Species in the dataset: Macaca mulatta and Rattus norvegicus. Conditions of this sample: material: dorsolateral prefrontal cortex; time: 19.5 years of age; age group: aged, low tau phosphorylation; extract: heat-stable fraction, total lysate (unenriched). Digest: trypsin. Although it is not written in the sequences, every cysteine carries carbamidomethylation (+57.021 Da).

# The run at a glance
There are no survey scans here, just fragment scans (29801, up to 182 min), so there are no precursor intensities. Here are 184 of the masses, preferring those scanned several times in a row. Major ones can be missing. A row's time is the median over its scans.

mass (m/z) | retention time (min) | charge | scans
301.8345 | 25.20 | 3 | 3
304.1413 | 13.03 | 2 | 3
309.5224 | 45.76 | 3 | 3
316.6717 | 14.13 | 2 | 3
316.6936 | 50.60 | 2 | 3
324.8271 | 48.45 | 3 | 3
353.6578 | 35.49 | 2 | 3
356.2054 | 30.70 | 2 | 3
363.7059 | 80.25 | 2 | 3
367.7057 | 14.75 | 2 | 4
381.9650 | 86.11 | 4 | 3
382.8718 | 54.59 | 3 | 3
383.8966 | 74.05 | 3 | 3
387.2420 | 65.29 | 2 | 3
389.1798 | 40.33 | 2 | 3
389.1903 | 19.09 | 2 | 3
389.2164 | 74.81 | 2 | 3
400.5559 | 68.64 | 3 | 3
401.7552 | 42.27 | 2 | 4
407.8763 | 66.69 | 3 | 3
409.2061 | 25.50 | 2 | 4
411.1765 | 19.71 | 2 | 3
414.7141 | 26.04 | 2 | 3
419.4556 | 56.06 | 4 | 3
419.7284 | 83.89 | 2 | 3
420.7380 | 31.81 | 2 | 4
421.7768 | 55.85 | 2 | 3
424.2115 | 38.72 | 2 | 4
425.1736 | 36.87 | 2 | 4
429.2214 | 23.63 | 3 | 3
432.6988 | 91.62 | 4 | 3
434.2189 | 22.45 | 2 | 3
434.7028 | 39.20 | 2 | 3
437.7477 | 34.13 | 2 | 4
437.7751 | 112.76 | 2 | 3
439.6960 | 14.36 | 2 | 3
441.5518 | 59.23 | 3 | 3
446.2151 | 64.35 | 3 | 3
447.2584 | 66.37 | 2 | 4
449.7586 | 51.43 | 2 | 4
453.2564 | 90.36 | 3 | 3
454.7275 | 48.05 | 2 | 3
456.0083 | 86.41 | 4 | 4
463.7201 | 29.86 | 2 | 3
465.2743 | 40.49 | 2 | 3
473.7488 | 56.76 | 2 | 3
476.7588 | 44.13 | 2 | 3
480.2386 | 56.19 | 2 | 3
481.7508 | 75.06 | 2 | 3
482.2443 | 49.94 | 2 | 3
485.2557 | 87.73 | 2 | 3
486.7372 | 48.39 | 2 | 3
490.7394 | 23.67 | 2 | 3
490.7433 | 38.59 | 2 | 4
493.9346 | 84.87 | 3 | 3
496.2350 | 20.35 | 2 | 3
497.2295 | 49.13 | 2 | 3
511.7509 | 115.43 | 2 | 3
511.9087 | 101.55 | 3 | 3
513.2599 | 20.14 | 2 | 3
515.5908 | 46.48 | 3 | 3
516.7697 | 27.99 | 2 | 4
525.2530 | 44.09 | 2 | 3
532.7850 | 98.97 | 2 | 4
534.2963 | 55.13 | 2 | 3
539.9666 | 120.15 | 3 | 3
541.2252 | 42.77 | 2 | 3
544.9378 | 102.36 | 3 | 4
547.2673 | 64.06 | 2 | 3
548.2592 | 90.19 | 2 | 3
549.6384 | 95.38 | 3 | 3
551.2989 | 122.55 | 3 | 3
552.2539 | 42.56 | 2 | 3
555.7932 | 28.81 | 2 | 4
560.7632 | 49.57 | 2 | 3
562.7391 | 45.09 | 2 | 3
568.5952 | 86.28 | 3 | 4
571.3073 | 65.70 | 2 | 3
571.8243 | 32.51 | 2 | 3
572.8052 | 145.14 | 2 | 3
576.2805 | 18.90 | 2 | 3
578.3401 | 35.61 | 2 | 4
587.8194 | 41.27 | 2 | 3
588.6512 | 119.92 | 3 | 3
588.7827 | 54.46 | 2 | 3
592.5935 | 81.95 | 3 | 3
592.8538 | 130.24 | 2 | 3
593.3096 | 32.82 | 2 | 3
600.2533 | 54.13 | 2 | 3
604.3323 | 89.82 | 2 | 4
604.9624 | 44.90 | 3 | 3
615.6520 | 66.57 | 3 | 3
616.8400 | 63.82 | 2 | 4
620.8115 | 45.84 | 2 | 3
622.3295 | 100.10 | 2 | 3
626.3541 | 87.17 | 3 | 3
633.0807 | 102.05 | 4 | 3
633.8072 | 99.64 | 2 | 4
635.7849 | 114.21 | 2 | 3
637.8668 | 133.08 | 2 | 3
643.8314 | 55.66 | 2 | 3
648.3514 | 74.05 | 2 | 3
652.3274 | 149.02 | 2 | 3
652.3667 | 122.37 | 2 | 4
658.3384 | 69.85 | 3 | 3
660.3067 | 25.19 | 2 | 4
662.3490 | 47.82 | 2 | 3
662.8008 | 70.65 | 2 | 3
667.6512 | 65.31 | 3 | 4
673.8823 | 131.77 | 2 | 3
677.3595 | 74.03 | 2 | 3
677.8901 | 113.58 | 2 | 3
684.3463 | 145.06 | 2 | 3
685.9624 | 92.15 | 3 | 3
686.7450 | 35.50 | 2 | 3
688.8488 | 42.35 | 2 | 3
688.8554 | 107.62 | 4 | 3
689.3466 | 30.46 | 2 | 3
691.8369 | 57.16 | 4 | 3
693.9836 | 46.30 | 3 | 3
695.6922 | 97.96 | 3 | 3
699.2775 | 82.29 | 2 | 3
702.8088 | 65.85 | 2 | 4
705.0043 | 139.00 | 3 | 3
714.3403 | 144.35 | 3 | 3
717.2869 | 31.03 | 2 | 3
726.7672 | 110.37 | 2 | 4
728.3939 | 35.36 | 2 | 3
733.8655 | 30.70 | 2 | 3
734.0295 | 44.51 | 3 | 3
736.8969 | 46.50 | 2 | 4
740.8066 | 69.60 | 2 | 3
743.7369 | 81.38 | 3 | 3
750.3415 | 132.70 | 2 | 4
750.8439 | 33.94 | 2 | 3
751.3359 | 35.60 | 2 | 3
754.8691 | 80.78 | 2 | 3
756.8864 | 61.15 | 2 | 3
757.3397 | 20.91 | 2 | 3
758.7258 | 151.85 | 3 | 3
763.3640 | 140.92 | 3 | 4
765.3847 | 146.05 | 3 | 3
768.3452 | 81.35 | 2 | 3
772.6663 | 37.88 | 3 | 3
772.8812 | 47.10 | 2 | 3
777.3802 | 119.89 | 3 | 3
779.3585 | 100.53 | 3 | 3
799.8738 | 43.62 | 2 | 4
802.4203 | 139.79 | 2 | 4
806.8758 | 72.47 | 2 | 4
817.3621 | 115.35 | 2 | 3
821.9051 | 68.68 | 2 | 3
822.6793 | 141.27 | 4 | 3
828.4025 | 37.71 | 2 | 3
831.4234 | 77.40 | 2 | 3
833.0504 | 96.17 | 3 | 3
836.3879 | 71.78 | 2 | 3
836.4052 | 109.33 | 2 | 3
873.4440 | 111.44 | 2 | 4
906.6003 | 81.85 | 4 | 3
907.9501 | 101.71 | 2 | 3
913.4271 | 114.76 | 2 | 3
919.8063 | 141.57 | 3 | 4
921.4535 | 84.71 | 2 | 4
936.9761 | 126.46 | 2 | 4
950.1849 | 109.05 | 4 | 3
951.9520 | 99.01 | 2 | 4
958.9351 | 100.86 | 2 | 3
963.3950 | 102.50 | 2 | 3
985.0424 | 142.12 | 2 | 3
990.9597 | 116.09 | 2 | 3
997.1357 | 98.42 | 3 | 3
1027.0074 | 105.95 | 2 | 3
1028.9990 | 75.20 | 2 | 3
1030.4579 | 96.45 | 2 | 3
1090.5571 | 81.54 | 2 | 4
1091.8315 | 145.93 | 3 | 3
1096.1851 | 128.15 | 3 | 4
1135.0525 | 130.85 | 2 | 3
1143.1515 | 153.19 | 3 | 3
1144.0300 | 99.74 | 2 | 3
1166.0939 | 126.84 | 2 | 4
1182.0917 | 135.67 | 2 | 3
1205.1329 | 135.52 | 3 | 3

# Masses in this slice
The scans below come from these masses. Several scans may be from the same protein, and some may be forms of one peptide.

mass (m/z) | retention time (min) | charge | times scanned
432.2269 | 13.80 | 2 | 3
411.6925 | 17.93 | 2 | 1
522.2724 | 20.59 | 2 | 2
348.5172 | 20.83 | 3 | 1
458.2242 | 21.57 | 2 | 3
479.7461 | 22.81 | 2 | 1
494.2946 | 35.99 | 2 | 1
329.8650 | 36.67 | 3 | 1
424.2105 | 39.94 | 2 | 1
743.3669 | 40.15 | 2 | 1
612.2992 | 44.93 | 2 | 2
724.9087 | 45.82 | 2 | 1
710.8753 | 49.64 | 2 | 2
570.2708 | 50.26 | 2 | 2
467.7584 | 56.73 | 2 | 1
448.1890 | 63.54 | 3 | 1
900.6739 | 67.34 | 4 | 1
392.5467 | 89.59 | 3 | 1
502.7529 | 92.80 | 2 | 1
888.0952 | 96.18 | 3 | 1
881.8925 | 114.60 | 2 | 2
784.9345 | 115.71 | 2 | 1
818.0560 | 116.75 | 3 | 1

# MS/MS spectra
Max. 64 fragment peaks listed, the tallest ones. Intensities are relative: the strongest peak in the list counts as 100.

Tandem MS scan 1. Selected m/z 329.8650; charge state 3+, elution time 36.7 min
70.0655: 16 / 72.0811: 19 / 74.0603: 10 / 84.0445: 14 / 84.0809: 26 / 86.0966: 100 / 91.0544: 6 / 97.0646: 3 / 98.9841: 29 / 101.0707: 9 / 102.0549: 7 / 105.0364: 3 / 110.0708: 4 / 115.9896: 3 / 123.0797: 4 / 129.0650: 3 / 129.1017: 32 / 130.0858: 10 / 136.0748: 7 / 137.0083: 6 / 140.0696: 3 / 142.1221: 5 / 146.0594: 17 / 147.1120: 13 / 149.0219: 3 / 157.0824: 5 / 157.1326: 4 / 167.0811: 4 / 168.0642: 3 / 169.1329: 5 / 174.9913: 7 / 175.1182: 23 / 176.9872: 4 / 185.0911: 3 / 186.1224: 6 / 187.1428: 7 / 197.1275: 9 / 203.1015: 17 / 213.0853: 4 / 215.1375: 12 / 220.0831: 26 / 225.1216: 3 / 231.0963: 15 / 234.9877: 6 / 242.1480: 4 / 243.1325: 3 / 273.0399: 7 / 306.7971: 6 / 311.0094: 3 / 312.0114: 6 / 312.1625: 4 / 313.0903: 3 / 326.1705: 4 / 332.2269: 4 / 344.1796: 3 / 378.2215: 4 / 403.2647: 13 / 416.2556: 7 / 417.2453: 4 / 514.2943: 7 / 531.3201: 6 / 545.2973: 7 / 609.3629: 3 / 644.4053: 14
Best candidate: LTELQAGKK
How sure: 0.99
Lower-ranked matches: none
Identified fragments: 74.0603 = y1^2; 84.0445 = imm. E-18; 84.0809 = imm. K-17; 86.0966 = imm. L/I; 101.0707 = imm. Q; 102.0549 = imm. E; 129.1017 = y1-18; 130.0858 = y1-17; 147.1120 = y1; 187.1428 = a2; 197.1275 = b2-18; 215.1375 = b2; 326.1705 = b3-18; 332.2269 = y3; 344.1796 = b3; 378.2215 = y7-18^2; 403.2647 = y4; 514.2943 = y5-17; 531.3201 = y5; 644.4053 = y6

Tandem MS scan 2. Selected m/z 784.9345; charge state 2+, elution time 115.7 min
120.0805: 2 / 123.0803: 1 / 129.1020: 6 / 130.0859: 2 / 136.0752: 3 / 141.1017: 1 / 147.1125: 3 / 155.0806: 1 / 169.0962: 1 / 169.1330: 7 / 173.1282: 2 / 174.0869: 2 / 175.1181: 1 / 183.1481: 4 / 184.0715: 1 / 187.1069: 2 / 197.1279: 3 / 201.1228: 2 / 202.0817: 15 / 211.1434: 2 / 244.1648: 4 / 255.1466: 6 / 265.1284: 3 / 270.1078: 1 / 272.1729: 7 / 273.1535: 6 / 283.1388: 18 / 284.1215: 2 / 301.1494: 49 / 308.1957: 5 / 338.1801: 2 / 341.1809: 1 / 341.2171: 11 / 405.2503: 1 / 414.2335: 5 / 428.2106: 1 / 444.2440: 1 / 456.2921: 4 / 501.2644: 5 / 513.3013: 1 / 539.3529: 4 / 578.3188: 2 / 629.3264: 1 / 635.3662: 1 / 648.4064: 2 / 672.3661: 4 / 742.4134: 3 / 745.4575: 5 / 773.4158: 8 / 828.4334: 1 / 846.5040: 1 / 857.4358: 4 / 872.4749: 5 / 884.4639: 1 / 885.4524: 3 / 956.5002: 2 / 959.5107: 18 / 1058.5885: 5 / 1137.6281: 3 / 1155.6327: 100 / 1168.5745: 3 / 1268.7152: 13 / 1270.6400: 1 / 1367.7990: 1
Best candidate: NSVLPVSVTSEALPR
How sure: 0.99
Lower-ranked matches: none
Identified fragments: 169.0962 = int(SV-18); 169.1330 = int(PV-28); 173.1282 = int(VT-28); 174.0869 = a2; 175.1181 = y1; 183.1481 = int(LP-28); 184.0715 = b2-18; 187.1069 = int(SV); 197.1279 = int(PV); 201.1228 = int(VT); 202.0817 = b2; 211.1434 = int(LP); 255.1466 = y2-17; 272.1729 = y2; 273.1535 = a3; 283.1388 = b3-18; 284.1215 = b3-17; 301.1494 = b3; 414.2335 = b4; 456.2921 = y4; 578.3188 = y11^2; 672.3661 = y6; 773.4158 = y7; 872.4749 = y8; 959.5107 = y9; 1058.5885 = y10; 1137.6281 = y11-18; 1155.6327 = y11; 1268.7152 = y12; 1367.7990 = y13

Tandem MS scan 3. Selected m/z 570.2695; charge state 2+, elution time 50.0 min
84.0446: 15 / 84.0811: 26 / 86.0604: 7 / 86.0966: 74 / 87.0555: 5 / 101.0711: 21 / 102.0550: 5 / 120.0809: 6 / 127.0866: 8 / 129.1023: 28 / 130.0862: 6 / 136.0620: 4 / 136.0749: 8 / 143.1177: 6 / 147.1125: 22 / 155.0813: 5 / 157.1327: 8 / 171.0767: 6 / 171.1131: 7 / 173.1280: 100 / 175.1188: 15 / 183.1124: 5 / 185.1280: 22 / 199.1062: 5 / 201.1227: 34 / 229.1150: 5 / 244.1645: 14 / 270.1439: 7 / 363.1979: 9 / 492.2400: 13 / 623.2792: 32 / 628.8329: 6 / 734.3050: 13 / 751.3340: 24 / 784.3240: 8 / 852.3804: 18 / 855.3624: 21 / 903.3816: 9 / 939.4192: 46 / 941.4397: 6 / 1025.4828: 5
Best candidate: SLSTQMESTR
How sure: 0.99
Lower-ranked matches: none
Identified fragments: 84.0446 = imm. E-18; 86.0966 = imm. L/I; 101.0711 = imm. Q; 102.0550 = imm. E; 173.1280 = a2; 175.1188 = y1; 183.1124 = b2-18; 201.1227 = b2; 270.1439 = b3-18; 363.1979 = y3; 492.2400 = y4; 623.2792 = y5; 734.3050 = y6-17; 751.3340 = y6; 852.3804 = y7; 939.4192 = y8

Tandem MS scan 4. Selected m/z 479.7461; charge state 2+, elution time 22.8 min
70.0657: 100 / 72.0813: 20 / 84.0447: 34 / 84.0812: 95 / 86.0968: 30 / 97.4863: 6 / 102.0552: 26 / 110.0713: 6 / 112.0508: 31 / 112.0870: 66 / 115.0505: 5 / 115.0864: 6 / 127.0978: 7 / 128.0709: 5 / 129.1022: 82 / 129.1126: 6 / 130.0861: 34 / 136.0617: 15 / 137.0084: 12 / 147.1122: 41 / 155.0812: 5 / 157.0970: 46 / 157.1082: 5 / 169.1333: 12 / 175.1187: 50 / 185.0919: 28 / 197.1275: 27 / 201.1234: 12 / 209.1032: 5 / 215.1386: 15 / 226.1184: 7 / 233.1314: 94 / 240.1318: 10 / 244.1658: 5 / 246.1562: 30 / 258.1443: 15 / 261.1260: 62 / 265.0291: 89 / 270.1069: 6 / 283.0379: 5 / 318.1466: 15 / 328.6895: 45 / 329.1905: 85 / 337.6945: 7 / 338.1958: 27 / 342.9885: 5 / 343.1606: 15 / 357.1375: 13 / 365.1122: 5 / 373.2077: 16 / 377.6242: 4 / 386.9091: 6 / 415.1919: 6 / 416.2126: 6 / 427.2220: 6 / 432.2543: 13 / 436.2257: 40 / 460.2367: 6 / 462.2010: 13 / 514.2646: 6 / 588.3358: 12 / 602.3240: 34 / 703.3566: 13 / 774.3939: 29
Best candidate: SPADKSPEK
How sure: 0.99
Lower-ranked matches: none
Identified fragments: 70.0657 = imm. P; 84.0447 = imm. E-18; 84.0812 = imm. K-17; 102.0552 = imm. E; 129.1022 = y1-18; 130.0861 = y1-17; 147.1122 = y1; 157.0970 = a2; 185.0919 = b2; 258.1443 = y2-18; 373.2077 = y3; 427.2220 = y8-18^2; 436.2257 = y8^2; 460.2367 = y4; 588.3358 = y5; 703.3566 = y6; 774.3939 = y7

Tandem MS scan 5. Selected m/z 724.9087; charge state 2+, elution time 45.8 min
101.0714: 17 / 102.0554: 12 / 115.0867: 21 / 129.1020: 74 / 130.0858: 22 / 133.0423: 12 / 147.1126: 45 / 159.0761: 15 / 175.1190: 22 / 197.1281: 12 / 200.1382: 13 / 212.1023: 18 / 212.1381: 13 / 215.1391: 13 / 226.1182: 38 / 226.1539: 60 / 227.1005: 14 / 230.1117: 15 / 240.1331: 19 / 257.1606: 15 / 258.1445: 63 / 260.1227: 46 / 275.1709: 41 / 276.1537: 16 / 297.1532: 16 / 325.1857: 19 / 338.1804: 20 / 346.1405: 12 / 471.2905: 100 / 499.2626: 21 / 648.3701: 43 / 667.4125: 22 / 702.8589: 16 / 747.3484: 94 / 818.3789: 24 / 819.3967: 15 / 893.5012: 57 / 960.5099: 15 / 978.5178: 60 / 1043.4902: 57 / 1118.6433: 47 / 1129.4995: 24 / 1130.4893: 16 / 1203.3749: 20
Best candidate: ASATPKPEPVPVQK
How sure: 0.99
Lower-ranked matches: none
Identified fragments: 101.0714 = imm. Q; 102.0554 = imm. E; 129.1020 = y1-18; 130.0858 = y1-17; 147.1126 = y1; 159.0761 = b2; 212.1023 = b3-18; 230.1117 = b3; 257.1606 = y2-18; 258.1445 = y2-17; 260.1227 = int(SAT); 275.1709 = y2; 325.1857 = int(PVQ); 471.2905 = y4; 648.3701 = int(PKPEPV); 667.4125 = y6; 893.5012 = y8; 960.5099 = b10-18; 978.5178 = b10; 1118.6433 = y10

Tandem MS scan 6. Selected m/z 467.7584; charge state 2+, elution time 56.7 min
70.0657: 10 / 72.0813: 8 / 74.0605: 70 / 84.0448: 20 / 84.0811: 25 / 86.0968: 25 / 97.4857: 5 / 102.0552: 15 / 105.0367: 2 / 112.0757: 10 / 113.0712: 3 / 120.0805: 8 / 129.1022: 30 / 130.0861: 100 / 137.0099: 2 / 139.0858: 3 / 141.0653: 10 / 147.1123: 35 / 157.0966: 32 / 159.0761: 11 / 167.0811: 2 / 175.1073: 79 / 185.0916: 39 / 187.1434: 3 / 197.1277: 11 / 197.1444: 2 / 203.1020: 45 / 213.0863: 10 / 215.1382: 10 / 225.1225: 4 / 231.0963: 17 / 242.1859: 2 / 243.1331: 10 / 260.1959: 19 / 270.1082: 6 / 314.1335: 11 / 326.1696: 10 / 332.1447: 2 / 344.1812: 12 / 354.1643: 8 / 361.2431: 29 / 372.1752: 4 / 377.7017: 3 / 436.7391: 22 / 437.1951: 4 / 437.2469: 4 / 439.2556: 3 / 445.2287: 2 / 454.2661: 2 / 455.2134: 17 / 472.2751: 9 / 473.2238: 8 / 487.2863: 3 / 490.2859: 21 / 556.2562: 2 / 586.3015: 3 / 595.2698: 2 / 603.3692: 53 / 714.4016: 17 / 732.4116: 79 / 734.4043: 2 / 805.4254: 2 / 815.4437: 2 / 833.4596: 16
Best candidate: TTELETLK
How sure: 0.99
Lower-ranked matches: none
Identified fragments: 74.0605 = a1; 84.0448 = imm. E-18; 84.0811 = imm. K-17; 86.0968 = imm. L/I; 102.0552 = imm. E; 129.1022 = y1-18; 130.0861 = y1-17; 147.1123 = y1; 175.1073 = a2; 185.0916 = b2-18; 187.1434 = int(TL-28); 197.1277 = int(TL-18); 203.1020 = b2; 213.0863 = int(TE-18); 215.1382 = int(TL); 225.1225 = int(EL-18); 231.0963 = int(TE); 242.1859 = y2-18; 243.1331 = int(EL); 260.1959 = y2; 314.1335 = b3-18; 326.1696 = int(TEL-18); 332.1447 = b3; 344.1812 = int(TEL); 354.1643 = int(ELE-18); 361.2431 = y3; 372.1752 = int(ELE); 445.2287 = b4; 472.2751 = y4-18; 473.2238 = int(TELE); 490.2859 = y4; 556.2562 = b5-18; 603.3692 = y5; 714.4016 = y6-18; 732.4116 = y6; 815.4437 = y7-18; 833.4596 = y7

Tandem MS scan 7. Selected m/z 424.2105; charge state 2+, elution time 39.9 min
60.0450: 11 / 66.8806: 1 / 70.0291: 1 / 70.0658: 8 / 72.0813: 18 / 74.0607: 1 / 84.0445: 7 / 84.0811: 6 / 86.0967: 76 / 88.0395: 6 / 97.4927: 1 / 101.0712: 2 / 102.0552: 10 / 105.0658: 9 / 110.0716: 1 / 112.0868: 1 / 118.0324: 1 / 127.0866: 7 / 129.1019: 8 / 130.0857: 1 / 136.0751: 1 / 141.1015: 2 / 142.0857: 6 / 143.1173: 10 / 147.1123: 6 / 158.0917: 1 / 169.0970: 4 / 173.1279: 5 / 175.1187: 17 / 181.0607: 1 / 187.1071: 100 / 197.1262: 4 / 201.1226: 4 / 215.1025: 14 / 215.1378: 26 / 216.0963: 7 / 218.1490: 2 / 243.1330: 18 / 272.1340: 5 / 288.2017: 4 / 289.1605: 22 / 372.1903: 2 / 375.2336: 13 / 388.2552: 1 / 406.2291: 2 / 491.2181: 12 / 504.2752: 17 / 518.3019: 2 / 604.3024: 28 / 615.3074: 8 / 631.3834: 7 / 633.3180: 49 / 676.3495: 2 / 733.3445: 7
Best candidate: DVEESIR
How sure: 0.99
Lower-ranked matches: none
Identified fragments: 60.0450 = imm. S; 72.0813 = imm. V; 84.0445 = imm. E-18; 86.0967 = imm. L/I; 88.0395 = a1; 102.0552 = imm. E; 112.0868 = imm. R-17; 158.0917 = y1-17; 173.1279 = int(SI-28); 175.1187 = y1; 187.1071 = a2; 201.1226 = int(SI); 215.1025 = b2; 288.2017 = y2; 375.2336 = y3; 504.2752 = y4; 615.3074 = y5-18; 633.3180 = y5

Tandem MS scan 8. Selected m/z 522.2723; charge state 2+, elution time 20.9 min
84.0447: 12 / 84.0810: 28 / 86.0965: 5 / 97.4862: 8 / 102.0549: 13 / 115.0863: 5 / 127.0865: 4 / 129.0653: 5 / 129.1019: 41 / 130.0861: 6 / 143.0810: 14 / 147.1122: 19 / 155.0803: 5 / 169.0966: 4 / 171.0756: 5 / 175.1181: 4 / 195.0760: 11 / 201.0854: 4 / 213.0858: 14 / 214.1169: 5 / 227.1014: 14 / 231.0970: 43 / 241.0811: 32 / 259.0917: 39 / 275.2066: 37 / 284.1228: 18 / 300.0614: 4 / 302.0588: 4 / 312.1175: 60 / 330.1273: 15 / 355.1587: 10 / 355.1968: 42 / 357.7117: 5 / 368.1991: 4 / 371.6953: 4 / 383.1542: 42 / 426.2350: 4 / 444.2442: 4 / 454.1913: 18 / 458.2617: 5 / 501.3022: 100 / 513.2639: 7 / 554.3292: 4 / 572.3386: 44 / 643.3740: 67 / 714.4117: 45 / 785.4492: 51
Best candidate: EEAAAAPEKK
How sure: 0.99
Lower-ranked matches: none
Identified fragments: 84.0447 = imm. E-18; 84.0810 = imm. K-17; 102.0549 = a1; 115.0863 = int(AA-28); 129.1019 = y1-18; 130.0861 = y1-17; 143.0810 = int(AA); 147.1122 = y1; 169.0966 = int(AP); 201.0854 = int(EA); 214.1169 = int(AAA); 227.1014 = int(PE); 231.0970 = a2; 241.0811 = b2-18; 259.0917 = b2; 275.2066 = y2; 312.1175 = b3-18; 330.1273 = b3; 355.1968 = int(PEK); 357.7117 = y7^2; 383.1542 = b4-18; 426.2350 = int(APEK); 454.1913 = b5-18; 501.3022 = y4; 513.2639 = p-18^2; 554.3292 = y5-18; 572.3386 = y5; 643.3740 = y6; 714.4117 = y7; 785.4492 = y8

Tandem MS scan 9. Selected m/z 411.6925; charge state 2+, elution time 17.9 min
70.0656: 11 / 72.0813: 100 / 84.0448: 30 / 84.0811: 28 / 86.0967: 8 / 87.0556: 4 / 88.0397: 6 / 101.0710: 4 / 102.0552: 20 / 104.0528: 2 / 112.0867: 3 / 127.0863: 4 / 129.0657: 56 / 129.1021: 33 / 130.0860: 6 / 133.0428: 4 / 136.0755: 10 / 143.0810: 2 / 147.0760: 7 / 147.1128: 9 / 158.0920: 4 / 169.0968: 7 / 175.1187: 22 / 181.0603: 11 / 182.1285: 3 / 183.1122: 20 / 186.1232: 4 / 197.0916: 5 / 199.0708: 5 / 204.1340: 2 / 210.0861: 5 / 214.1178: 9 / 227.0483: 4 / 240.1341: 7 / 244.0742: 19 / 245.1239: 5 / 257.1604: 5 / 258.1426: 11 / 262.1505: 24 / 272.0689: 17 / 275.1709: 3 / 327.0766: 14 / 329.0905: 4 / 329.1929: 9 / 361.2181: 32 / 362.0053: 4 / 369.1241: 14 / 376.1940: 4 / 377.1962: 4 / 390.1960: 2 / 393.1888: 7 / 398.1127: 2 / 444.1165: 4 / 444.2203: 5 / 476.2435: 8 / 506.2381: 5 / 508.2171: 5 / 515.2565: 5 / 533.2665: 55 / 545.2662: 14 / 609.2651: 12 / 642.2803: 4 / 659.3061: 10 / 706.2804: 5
Best candidate: VNTDAM(ox)R
How sure: 0.98
Lower-ranked matches: none
Identified fragments: 72.0813 = imm. V; 87.0556 = imm. N; 88.0397 = imm. D; 104.0528 = imm. M; 112.0867 = imm. R-17; 158.0920 = y1-17; 175.1187 = y1; 186.1232 = a2; 197.0916 = b2-17; 214.1178 = b2; 329.1929 = y3-64; 393.1888 = y3; 444.2203 = y4-64; 508.2171 = y4; 545.2662 = y5-64; 609.2651 = y5; 659.3061 = y6-64; 706.2804 = y6-17

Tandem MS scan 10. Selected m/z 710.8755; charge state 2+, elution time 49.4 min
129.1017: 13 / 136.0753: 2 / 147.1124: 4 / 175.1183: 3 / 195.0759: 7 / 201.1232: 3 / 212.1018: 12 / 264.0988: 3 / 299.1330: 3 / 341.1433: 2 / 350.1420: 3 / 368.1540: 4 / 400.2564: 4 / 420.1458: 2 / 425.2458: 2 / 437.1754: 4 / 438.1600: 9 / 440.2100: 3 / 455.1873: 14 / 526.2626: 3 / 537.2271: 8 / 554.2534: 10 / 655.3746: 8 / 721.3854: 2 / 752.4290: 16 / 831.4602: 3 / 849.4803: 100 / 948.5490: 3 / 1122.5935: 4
Best candidate: NPSSSVPPPSAGPVK
How sure: 0.99
Lower-ranked matches: none
Identified fragments: 129.1017 = y1-18; 147.1124 = y1; 195.0759 = b2-17; 212.1018 = b2; 299.1330 = b3; 368.1540 = b4-18; 400.2564 = y4; 425.2458 = y9^2; 455.1873 = b5-18; 554.2534 = b6-18; 655.3746 = y7; 752.4290 = y8; 831.4602 = y9-18; 849.4803 = y9; 948.5490 = y10

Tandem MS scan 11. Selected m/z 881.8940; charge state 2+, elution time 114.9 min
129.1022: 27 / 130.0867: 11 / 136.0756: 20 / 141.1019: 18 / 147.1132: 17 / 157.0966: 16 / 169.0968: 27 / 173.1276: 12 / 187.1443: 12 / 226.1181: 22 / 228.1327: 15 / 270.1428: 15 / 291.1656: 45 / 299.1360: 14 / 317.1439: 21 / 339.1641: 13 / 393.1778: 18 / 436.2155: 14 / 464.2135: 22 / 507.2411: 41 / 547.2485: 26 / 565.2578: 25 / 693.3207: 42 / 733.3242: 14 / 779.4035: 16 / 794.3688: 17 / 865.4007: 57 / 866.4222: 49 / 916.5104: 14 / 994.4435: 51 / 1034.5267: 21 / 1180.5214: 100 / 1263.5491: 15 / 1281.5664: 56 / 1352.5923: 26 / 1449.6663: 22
Best candidate: EPSPATWEATWSEGSK
How sure: 0.90
Lower-ranked matches: none
Identified fragments: 129.1022 = y1-18; 130.0867 = y1-17; 141.1019 = int(PA-28); 147.1132 = y1; 169.0968 = int(PA); 270.1428 = int(PAT); 291.1656 = y3; 393.1778 = b4-18; 464.2135 = b5-18; 507.2411 = y5; 565.2578 = b6-18; 693.3207 = y6; 794.3688 = y7; 865.4007 = y8; 994.4435 = y9; 1180.5214 = y10; 1263.5491 = y11-18; 1281.5664 = y11; 1352.5923 = y12; 1449.6663 = y13

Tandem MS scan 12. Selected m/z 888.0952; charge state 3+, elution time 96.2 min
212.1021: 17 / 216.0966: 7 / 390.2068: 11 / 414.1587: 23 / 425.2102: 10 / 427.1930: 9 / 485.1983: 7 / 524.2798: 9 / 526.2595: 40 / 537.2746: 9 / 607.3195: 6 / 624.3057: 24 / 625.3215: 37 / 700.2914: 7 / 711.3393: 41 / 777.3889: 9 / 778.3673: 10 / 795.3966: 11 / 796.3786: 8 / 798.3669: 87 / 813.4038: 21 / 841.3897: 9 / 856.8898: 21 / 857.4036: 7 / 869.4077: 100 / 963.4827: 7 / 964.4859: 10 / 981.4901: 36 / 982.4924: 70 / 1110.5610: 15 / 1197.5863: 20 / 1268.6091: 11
Best candidate: TPNNVVSTPAPNSDASQLASSSFSQR
How sure: 0.99
Lower-ranked matches: none
Identified fragments: 212.1021 = int(PN); 216.0966 = int(SQ); 390.2068 = y3; 414.1587 = int(PNSD); 425.2102 = int(PNNV); 427.1930 = b4; 485.1983 = int(PNSDA); 524.2798 = int(PNNVV); 526.2595 = b5; 537.2746 = y4; 607.3195 = b6-18; 624.3057 = y5; 625.3215 = b6; 711.3393 = y6; 795.3966 = b8-18; 796.3786 = b8-17; 798.3669 = y7; 813.4038 = b8; 841.3897 = y16^2; 869.4077 = y8; 963.4827 = b10-18; 981.4901 = b10; 982.4924 = y9; 1110.5610 = y10; 1197.5863 = y11; 1268.6091 = y12

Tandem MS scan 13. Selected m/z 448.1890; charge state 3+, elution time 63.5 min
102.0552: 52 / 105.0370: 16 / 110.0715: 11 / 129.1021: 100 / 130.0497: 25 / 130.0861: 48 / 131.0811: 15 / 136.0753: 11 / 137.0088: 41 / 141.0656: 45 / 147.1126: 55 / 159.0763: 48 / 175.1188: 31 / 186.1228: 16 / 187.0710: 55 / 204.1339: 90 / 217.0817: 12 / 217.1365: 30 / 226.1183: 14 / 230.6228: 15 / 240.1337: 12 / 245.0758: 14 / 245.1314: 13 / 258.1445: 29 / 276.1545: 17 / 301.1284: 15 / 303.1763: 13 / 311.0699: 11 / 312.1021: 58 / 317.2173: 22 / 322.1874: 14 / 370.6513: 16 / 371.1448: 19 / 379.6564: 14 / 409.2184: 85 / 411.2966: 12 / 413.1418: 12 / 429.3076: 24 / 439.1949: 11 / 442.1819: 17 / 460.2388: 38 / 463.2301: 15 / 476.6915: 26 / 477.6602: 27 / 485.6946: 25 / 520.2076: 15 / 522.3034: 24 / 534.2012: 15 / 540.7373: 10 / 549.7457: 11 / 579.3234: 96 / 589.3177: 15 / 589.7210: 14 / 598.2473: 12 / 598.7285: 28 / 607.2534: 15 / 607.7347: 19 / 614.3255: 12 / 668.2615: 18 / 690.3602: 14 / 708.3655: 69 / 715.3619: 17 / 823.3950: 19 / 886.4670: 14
Best candidate: S(ph)DKPDMAEIEK
How sure: 0.85
Lower-ranked matches: something unlisted - 0.15
Identified fragments: 102.0552 = imm. E; 129.1021 = y1-18; 130.0861 = y1-17; 147.1126 = y1; 258.1445 = y2-18; 276.1545 = y2; 312.1021 = b5^2; 413.1418 = b7^2; 442.1819 = p-18^3; 477.6602 = b8^2; 534.2012 = b9^2; 549.7457 = b10-98^2; 589.3177 = y5; 589.7210 = b10-18^2; 598.7285 = b10^2

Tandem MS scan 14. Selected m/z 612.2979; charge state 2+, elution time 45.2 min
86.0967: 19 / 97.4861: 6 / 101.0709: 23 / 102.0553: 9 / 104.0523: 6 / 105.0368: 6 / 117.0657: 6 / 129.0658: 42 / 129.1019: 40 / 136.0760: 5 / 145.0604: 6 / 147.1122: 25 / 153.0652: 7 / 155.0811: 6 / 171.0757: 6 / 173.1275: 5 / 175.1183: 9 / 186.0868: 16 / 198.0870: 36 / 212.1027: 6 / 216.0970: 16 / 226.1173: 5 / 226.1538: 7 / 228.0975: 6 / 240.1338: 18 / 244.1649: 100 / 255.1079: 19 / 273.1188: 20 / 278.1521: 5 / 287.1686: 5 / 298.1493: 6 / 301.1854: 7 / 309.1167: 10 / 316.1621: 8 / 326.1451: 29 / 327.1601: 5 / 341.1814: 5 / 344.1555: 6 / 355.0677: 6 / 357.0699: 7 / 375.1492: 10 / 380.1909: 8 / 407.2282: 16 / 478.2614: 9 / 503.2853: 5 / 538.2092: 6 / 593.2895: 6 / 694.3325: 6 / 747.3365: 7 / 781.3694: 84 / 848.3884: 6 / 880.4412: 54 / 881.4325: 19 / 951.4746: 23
Best candidate: GAGSAVSTDAYPK
How sure: 0.99
Lower-ranked matches: none
Identified fragments: 101.0709 = a2; 117.0657 = int(GS-28); 129.0658 = b2; 129.1019 = y1-18; 136.0760 = imm. Y; 145.0604 = int(GS); 147.1122 = y1; 186.0868 = b3; 198.0870 = int(AGS-18); 216.0970 = int(AGS); 226.1538 = y2-18; 244.1649 = y2; 255.1079 = b4-18; 273.1188 = b4; 316.1621 = a5; 326.1451 = b5-18; 344.1555 = b5; 375.1492 = int(STDA); 407.2282 = y3; 478.2614 = y4; 593.2895 = y5; 694.3325 = y6; 781.3694 = y7; 880.4412 = y8; 951.4746 = y9

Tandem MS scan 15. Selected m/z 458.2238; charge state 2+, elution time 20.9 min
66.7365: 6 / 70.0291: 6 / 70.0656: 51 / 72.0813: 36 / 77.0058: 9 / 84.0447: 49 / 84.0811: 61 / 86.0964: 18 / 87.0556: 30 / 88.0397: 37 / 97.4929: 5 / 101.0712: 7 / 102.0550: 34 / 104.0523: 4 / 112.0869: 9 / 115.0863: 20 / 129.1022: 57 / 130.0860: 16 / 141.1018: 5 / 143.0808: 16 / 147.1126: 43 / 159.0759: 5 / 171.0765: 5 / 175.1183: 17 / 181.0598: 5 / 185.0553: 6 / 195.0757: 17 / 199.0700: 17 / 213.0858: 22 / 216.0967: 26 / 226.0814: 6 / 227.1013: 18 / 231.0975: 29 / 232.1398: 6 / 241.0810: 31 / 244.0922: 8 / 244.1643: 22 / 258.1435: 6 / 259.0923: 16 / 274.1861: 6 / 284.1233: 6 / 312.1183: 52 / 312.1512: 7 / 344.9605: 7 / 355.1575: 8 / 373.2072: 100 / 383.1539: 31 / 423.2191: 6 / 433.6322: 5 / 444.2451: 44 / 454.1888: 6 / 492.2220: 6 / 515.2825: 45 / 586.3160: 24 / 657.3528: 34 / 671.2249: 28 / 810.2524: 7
Relative to scan 8, the neutral mass is about 128.10 Da lighter. Recurring here: scan 8's b2 and y1. Moved by the same mass: that scan's y4 to 373.2072 (y3 here), y5 to 444.2451 (y4 here), y6 to 515.2825 (y5 here), y7 to 586.3160 (y6 here), y8 to 657.3528 (y7 here).
Best candidate: EEAAAAPEK
How sure: 0.99
Lower-ranked matches: none
Identified fragments: 70.0656 = imm. P; 84.0447 = imm. E-18; 84.0811 = imm. K-17; 102.0550 = a1; 115.0863 = int(AA-28); 129.1022 = y1-18; 130.0860 = y1-17; 143.0808 = int(AA); 147.1126 = y1; 227.1013 = int(PE); 231.0975 = a2; 241.0810 = b2-18; 258.1435 = y5^2; 259.0923 = b2; 312.1183 = b3-18; 373.2072 = y3; 383.1539 = b4-18; 444.2451 = y4; 454.1888 = b5-18; 515.2825 = y5; 586.3160 = y6; 657.3528 = y7

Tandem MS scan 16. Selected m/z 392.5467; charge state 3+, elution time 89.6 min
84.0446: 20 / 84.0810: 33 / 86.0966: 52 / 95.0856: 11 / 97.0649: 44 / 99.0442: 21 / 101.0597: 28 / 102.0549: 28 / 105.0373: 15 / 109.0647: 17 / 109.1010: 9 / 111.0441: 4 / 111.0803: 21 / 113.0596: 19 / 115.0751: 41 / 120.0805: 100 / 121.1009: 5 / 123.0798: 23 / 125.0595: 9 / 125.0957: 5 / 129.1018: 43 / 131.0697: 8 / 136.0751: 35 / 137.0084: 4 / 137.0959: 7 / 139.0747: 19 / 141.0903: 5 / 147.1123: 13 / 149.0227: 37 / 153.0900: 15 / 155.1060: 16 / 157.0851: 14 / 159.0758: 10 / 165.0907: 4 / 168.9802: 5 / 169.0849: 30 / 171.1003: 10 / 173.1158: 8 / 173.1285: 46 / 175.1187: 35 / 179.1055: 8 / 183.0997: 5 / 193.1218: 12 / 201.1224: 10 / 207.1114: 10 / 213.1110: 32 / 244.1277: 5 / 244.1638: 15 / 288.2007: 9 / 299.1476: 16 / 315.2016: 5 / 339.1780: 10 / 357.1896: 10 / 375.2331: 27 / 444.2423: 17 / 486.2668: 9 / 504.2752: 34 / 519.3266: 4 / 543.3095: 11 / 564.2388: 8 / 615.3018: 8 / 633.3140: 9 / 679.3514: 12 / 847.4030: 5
Against scan 7, the neutral mass is about 328.21 Da heavier. Shared peaks include scan 7's y1, y2, y3, y4 and y5. Moved by the same mass: scan 7's b2 to 543.3095 (b5 here).
Best candidate: SLKDVEESIR
How sure: 0.99
Lower-ranked matches: none
Identified fragments: 84.0446 = imm. E-18; 84.0810 = imm. K-17; 86.0966 = imm. L/I; 102.0549 = imm. E; 173.1285 = a2; 175.1187 = y1; 201.1224 = b2; 244.1277 = y4-17^2; 288.2007 = y2; 375.2331 = y3; 444.2423 = b4; 486.2668 = y4-18; 504.2752 = y4; 543.3095 = b5; 615.3018 = y5-18; 633.3140 = y5; 847.4030 = y7

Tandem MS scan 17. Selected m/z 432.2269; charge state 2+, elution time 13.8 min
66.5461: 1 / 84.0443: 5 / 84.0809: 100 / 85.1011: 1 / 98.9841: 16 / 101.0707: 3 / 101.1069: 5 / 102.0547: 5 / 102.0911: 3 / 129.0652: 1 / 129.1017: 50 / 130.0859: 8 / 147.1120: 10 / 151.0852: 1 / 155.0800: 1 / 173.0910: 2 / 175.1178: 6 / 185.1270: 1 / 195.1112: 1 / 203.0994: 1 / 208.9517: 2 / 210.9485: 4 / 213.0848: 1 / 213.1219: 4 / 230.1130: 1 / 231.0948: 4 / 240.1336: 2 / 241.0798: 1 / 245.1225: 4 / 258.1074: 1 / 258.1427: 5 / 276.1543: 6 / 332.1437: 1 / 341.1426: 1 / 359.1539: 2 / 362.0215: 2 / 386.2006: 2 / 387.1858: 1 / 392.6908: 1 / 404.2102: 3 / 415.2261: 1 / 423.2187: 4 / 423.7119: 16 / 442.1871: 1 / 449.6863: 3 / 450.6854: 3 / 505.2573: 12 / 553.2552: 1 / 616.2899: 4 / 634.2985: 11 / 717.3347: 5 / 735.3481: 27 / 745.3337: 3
Best candidate: KTETQEK
How sure: 0.99
Lower-ranked matches: none
Identified fragments: 84.0443 = imm. E-18; 84.0809 = imm. K-17; 101.0707 = imm. Q; 101.1069 = a1; 102.0547 = imm. E; 129.1017 = y1-18; 130.0859 = y1-17; 147.1120 = y1; 213.1219 = b2-17; 258.1427 = y2-18; 276.1543 = y2; 332.1437 = int(TET); 341.1426 = int(ETQ-18); 359.1539 = int(ETQ); 386.2006 = y3-18; 387.1858 = y3-17; 404.2102 = y3; 423.2187 = p-18^2; 423.7119 = p-17^2; 505.2573 = y4; 616.2899 = y5-18; 634.2985 = y5; 717.3347 = b6; 735.3481 = y6

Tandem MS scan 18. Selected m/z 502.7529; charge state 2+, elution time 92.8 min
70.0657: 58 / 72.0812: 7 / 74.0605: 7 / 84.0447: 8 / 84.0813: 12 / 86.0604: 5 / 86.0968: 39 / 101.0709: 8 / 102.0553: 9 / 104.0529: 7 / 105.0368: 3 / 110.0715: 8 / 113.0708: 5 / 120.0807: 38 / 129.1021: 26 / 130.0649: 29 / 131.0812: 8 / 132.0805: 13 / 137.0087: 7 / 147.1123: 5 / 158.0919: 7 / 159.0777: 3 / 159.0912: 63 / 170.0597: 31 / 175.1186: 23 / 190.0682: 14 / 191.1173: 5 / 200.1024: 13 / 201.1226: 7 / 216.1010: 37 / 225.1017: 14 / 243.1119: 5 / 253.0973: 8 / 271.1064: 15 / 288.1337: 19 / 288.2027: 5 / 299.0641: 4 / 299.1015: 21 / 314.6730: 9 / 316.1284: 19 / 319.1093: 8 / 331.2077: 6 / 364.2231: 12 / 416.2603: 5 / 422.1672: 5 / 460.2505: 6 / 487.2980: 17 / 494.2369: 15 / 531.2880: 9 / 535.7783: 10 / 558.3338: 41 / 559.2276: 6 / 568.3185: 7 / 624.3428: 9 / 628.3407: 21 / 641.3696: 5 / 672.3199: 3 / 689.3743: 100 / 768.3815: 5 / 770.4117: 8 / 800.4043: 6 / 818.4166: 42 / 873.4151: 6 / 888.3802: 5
Best candidate: WEMAAQLR
How sure: 0.99
Lower-ranked matches: none
Identified fragments: 84.0447 = imm. E-18; 86.0968 = imm. L/I; 101.0709 = imm. Q; 102.0553 = imm. E; 104.0529 = imm. M; 158.0919 = y1-17; 159.0912 = imm. W; 175.1186 = y1; 200.1024 = int(AQ); 288.1337 = a2; 288.2027 = y2; 316.1284 = b2; 416.2603 = y3; 487.2980 = y4; 494.2369 = p-17^2; 558.3338 = y5; 689.3743 = y6; 800.4043 = y7-18; 818.4166 = y7

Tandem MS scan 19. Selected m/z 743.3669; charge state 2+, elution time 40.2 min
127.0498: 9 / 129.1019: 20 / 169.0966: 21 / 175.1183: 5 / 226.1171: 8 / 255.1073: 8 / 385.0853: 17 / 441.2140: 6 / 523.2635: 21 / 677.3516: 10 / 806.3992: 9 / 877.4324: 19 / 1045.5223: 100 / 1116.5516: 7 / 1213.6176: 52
Best candidate: GSQPAPAAESQSSLR
How sure: 0.99
Lower-ranked matches: none
Identified fragments: 127.0498 = b2-18; 169.0966 = int(PA); 175.1183 = y1; 226.1171 = int(QP); 255.1073 = b3-18; 441.2140 = b5; 523.2635 = y10^2; 677.3516 = y6; 806.3992 = y7; 877.4324 = y8; 1045.5223 = y10; 1116.5516 = y11; 1213.6176 = y12

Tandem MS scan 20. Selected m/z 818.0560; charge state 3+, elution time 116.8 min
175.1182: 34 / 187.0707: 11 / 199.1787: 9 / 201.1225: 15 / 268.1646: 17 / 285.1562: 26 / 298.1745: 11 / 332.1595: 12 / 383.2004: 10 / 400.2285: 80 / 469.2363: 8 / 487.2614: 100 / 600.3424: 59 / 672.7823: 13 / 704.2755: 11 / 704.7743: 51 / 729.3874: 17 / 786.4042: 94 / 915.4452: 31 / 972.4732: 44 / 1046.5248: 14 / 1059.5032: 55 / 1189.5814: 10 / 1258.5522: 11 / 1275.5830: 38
Best candidate: ATLSSTSGLDLMSESGEGEISPQR
How sure: 0.90
Lower-ranked matches: none
Identified fragments: 175.1182 = y1; 187.0707 = int(GE); 201.1225 = int(LS); 268.1646 = b3-18; 298.1745 = int(ISP); 383.2004 = y3-17; 400.2285 = y3; 487.2614 = y4; 600.3424 = y5; 729.3874 = y6; 786.4042 = y7; 915.4452 = y8; 972.4732 = y9; 1046.5248 = b11; 1059.5032 = y10; 1258.5522 = y12-17; 1275.5830 = y12

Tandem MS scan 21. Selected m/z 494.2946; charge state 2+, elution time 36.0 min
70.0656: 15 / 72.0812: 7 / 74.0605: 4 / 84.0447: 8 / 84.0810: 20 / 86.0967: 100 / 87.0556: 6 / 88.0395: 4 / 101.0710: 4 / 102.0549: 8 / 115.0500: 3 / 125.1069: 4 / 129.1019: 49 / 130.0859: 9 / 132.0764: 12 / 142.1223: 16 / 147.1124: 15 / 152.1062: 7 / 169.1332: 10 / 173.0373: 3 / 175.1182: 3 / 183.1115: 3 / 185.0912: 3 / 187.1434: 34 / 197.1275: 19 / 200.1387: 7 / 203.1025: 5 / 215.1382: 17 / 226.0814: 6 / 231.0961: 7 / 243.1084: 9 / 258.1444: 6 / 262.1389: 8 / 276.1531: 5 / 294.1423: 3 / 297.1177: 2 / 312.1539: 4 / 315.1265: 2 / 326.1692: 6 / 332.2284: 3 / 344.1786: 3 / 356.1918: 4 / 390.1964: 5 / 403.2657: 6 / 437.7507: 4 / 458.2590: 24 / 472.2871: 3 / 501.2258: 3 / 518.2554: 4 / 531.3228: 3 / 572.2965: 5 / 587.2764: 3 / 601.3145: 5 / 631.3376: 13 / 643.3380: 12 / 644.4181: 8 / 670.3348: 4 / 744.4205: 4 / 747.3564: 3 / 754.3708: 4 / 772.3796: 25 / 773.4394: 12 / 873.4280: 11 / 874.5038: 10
The same neutral mass as scan 1, at another charge. Recurring here: scan 1's b2, b3, y1, y3, y4 and y5.
Best candidate: LTELQAGKK
How sure: 0.99
Lower-ranked matches: none
Identified fragments: 74.0605 = imm. T; 84.0447 = imm. E-18; 84.0810 = imm. K-17; 86.0967 = imm. L/I; 101.0710 = imm. Q; 102.0549 = imm. E; 129.1019 = y1-18; 130.0859 = y1-17; 147.1124 = y1; 187.1434 = a2; 197.1275 = b2-18; 215.1382 = b2; 326.1692 = b3-18; 332.2284 = y3; 344.1786 = b3; 403.2657 = y4; 437.7507 = y8^2; 531.3228 = y5; 773.4394 = y7; 874.5038 = y8
Likely co-fragmented peptide: LTEANPVDK [z=2] - 262.1389 = y2; 458.2590 = y4; 643.3380 = y6; 772.3796 = y7; 873.4280 = y8

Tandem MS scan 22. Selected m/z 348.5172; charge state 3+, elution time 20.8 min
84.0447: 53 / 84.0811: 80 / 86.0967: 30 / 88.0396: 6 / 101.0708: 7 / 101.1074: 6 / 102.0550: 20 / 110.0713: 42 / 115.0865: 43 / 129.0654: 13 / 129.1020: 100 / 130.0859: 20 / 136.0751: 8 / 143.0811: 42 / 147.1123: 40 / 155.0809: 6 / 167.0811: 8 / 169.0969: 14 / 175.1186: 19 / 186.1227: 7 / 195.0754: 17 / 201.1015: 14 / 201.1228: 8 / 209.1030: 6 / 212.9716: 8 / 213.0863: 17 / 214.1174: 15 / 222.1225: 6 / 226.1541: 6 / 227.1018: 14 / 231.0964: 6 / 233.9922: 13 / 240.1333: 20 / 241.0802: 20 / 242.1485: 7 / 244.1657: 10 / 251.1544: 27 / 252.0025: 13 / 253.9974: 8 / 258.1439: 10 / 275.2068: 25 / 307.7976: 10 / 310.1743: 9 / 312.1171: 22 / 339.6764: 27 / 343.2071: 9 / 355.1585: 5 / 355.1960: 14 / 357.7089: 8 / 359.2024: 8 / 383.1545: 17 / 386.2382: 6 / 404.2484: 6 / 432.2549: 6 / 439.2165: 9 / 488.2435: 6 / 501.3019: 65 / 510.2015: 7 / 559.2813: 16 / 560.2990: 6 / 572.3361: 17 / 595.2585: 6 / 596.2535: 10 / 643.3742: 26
The same neutral mass as scan 8, at another charge and at about the same time. Recurring here: that scan's y1, y2, y4, y5, y6 and y7^2.
Best candidate: EEAAAAPEKK
How sure: 0.99
Lower-ranked matches: none
Identified fragments: 84.0447 = imm. E-18; 84.0811 = imm. K-17; 101.1074 = imm. K; 102.0550 = a1; 129.1020 = y1-18; 130.0859 = y1-17; 147.1123 = y1; 214.1174 = int(AAA); 231.0964 = a2; 240.1333 = int(AAP); 241.0802 = b2-18; 242.1485 = y4-18^2; 251.1544 = y4^2; 275.2068 = y2; 312.1171 = b3-18; 355.1960 = int(PEK); 357.7089 = y7^2; 383.1545 = b4-18; 386.2382 = y3-18; 404.2484 = y3; 501.3019 = y4; 572.3361 = y5; 643.3742 = y6

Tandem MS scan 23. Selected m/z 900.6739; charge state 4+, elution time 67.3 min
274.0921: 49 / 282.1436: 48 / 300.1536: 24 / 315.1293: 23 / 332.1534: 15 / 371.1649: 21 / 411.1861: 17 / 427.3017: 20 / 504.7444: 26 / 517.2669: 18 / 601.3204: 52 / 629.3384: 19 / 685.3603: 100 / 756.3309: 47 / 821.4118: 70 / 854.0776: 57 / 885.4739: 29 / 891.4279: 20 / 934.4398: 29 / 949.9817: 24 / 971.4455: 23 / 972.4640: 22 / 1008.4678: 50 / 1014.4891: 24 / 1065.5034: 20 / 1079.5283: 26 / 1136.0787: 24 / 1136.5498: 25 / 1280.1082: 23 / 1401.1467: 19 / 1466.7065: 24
Best candidate: EVAENQQNQSSDLEEEKGSQPAPAAESQSSLRR
How sure: 0.90
Lower-ranked matches: none
Identified fragments: 282.1436 = b3-18; 300.1536 = b3; 315.1293 = int(AEN); 371.1649 = int(NQQ); 411.1861 = b4-18; 517.2669 = y9^2; 601.3204 = y11^2; 685.3603 = y13^2; 821.4118 = y16^2; 885.4739 = y17^2; 934.4398 = y26^3; 949.9817 = y18^2; 1014.4891 = y19^2; 1280.1082 = y24^2; 1401.1467 = y26^2

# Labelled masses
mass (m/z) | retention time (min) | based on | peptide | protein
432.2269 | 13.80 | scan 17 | KTETQEK | Tmsb4x (or a close relative)
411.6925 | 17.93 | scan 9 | VNTDAM(ox)R | NEFH
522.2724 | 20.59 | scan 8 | EEAAAAPEKK | NEFH
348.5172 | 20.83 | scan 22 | EEAAAAPEKK | NEFH
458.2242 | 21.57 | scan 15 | EEAAAAPEK | NEFH
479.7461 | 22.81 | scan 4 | SPADKSPEK | NEFH
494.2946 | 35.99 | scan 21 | LTELQAGKK | PRKCSH
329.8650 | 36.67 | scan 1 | LTELQAGKK | PRKCSH
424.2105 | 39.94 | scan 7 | DVEESIR | PRKCSH
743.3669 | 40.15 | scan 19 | GSQPAPAAESQSSLR | EPB41L2
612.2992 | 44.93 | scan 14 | GAGSAVSTDAYPK | Synaptosomal-associated protein 29 (A0A8J8XR51)
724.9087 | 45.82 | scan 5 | ASATPKPEPVPVQK | PDLIM5
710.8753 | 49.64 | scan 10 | NPSSSVPPPSAGPVK | LMO7
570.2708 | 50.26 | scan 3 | SLSTQMESTR | LMO7
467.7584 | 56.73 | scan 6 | TTELETLK | NEFH
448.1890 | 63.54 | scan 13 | S(ph)DKPDMAEIEK | Tmsb4x
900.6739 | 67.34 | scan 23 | EVAENQQNQSSDLEEEKGSQPAPAAESQSSLRR | EPB41L2
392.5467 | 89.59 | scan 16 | SLKDVEESIR | PRKCSH
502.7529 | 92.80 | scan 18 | WEMAAQLR | NEFH
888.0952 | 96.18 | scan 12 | TPNNVVSTPAPNSDASQLASSSFSQR | LMO7
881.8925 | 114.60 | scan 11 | EPSPATWEATWSEGSK | LMO7
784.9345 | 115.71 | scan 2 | NSVLPVSVTSEALPR | LMO7
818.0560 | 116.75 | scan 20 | ATLSSTSGLDLMSESGEGEISPQR | LMO7

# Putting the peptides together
- Scans 1, 7, 16 and 21: 3 peptides of Glucosidase 2 subunit beta (PRKCSH, F7C6C6). These scans cover residues 159-167 and 389-398 of its 534 residues.
- Scans 2, 3, 10, 11, 12 and 20: 6 peptides of LIM domain 7 (LMO7, A0A5F7ZNF5). These scans cover residues 597-606, 664-689, 721-744, 1008-1023, 1276-1290 and 1320-1334 of its 1390 residues.
- Scans 4, 6, 8, 9, 15, 18 and 22: 6 peptides of Neurofilament heavy polypeptide (NEFH, A0A5F7ZGF5). These scans cover residues 306-312, 329-336, 376-383, 773-781 and 943-952 of its 1017 residues.
- Scans 13 and 17: 2 peptides of Thymosin beta-4 (Tmsb4x, P62329, Rattus norvegicus). These scans cover residues 2-12 and 20-26 of its 44 residues. 1 of the peptides could also come from a close relative.
- Scans 19 and 23: 2 peptides of Erythrocyte membrane protein band 4.1 like 2 (EPB41L2, F7BWK5). These scans cover residues 29-61 of its 1050 residues.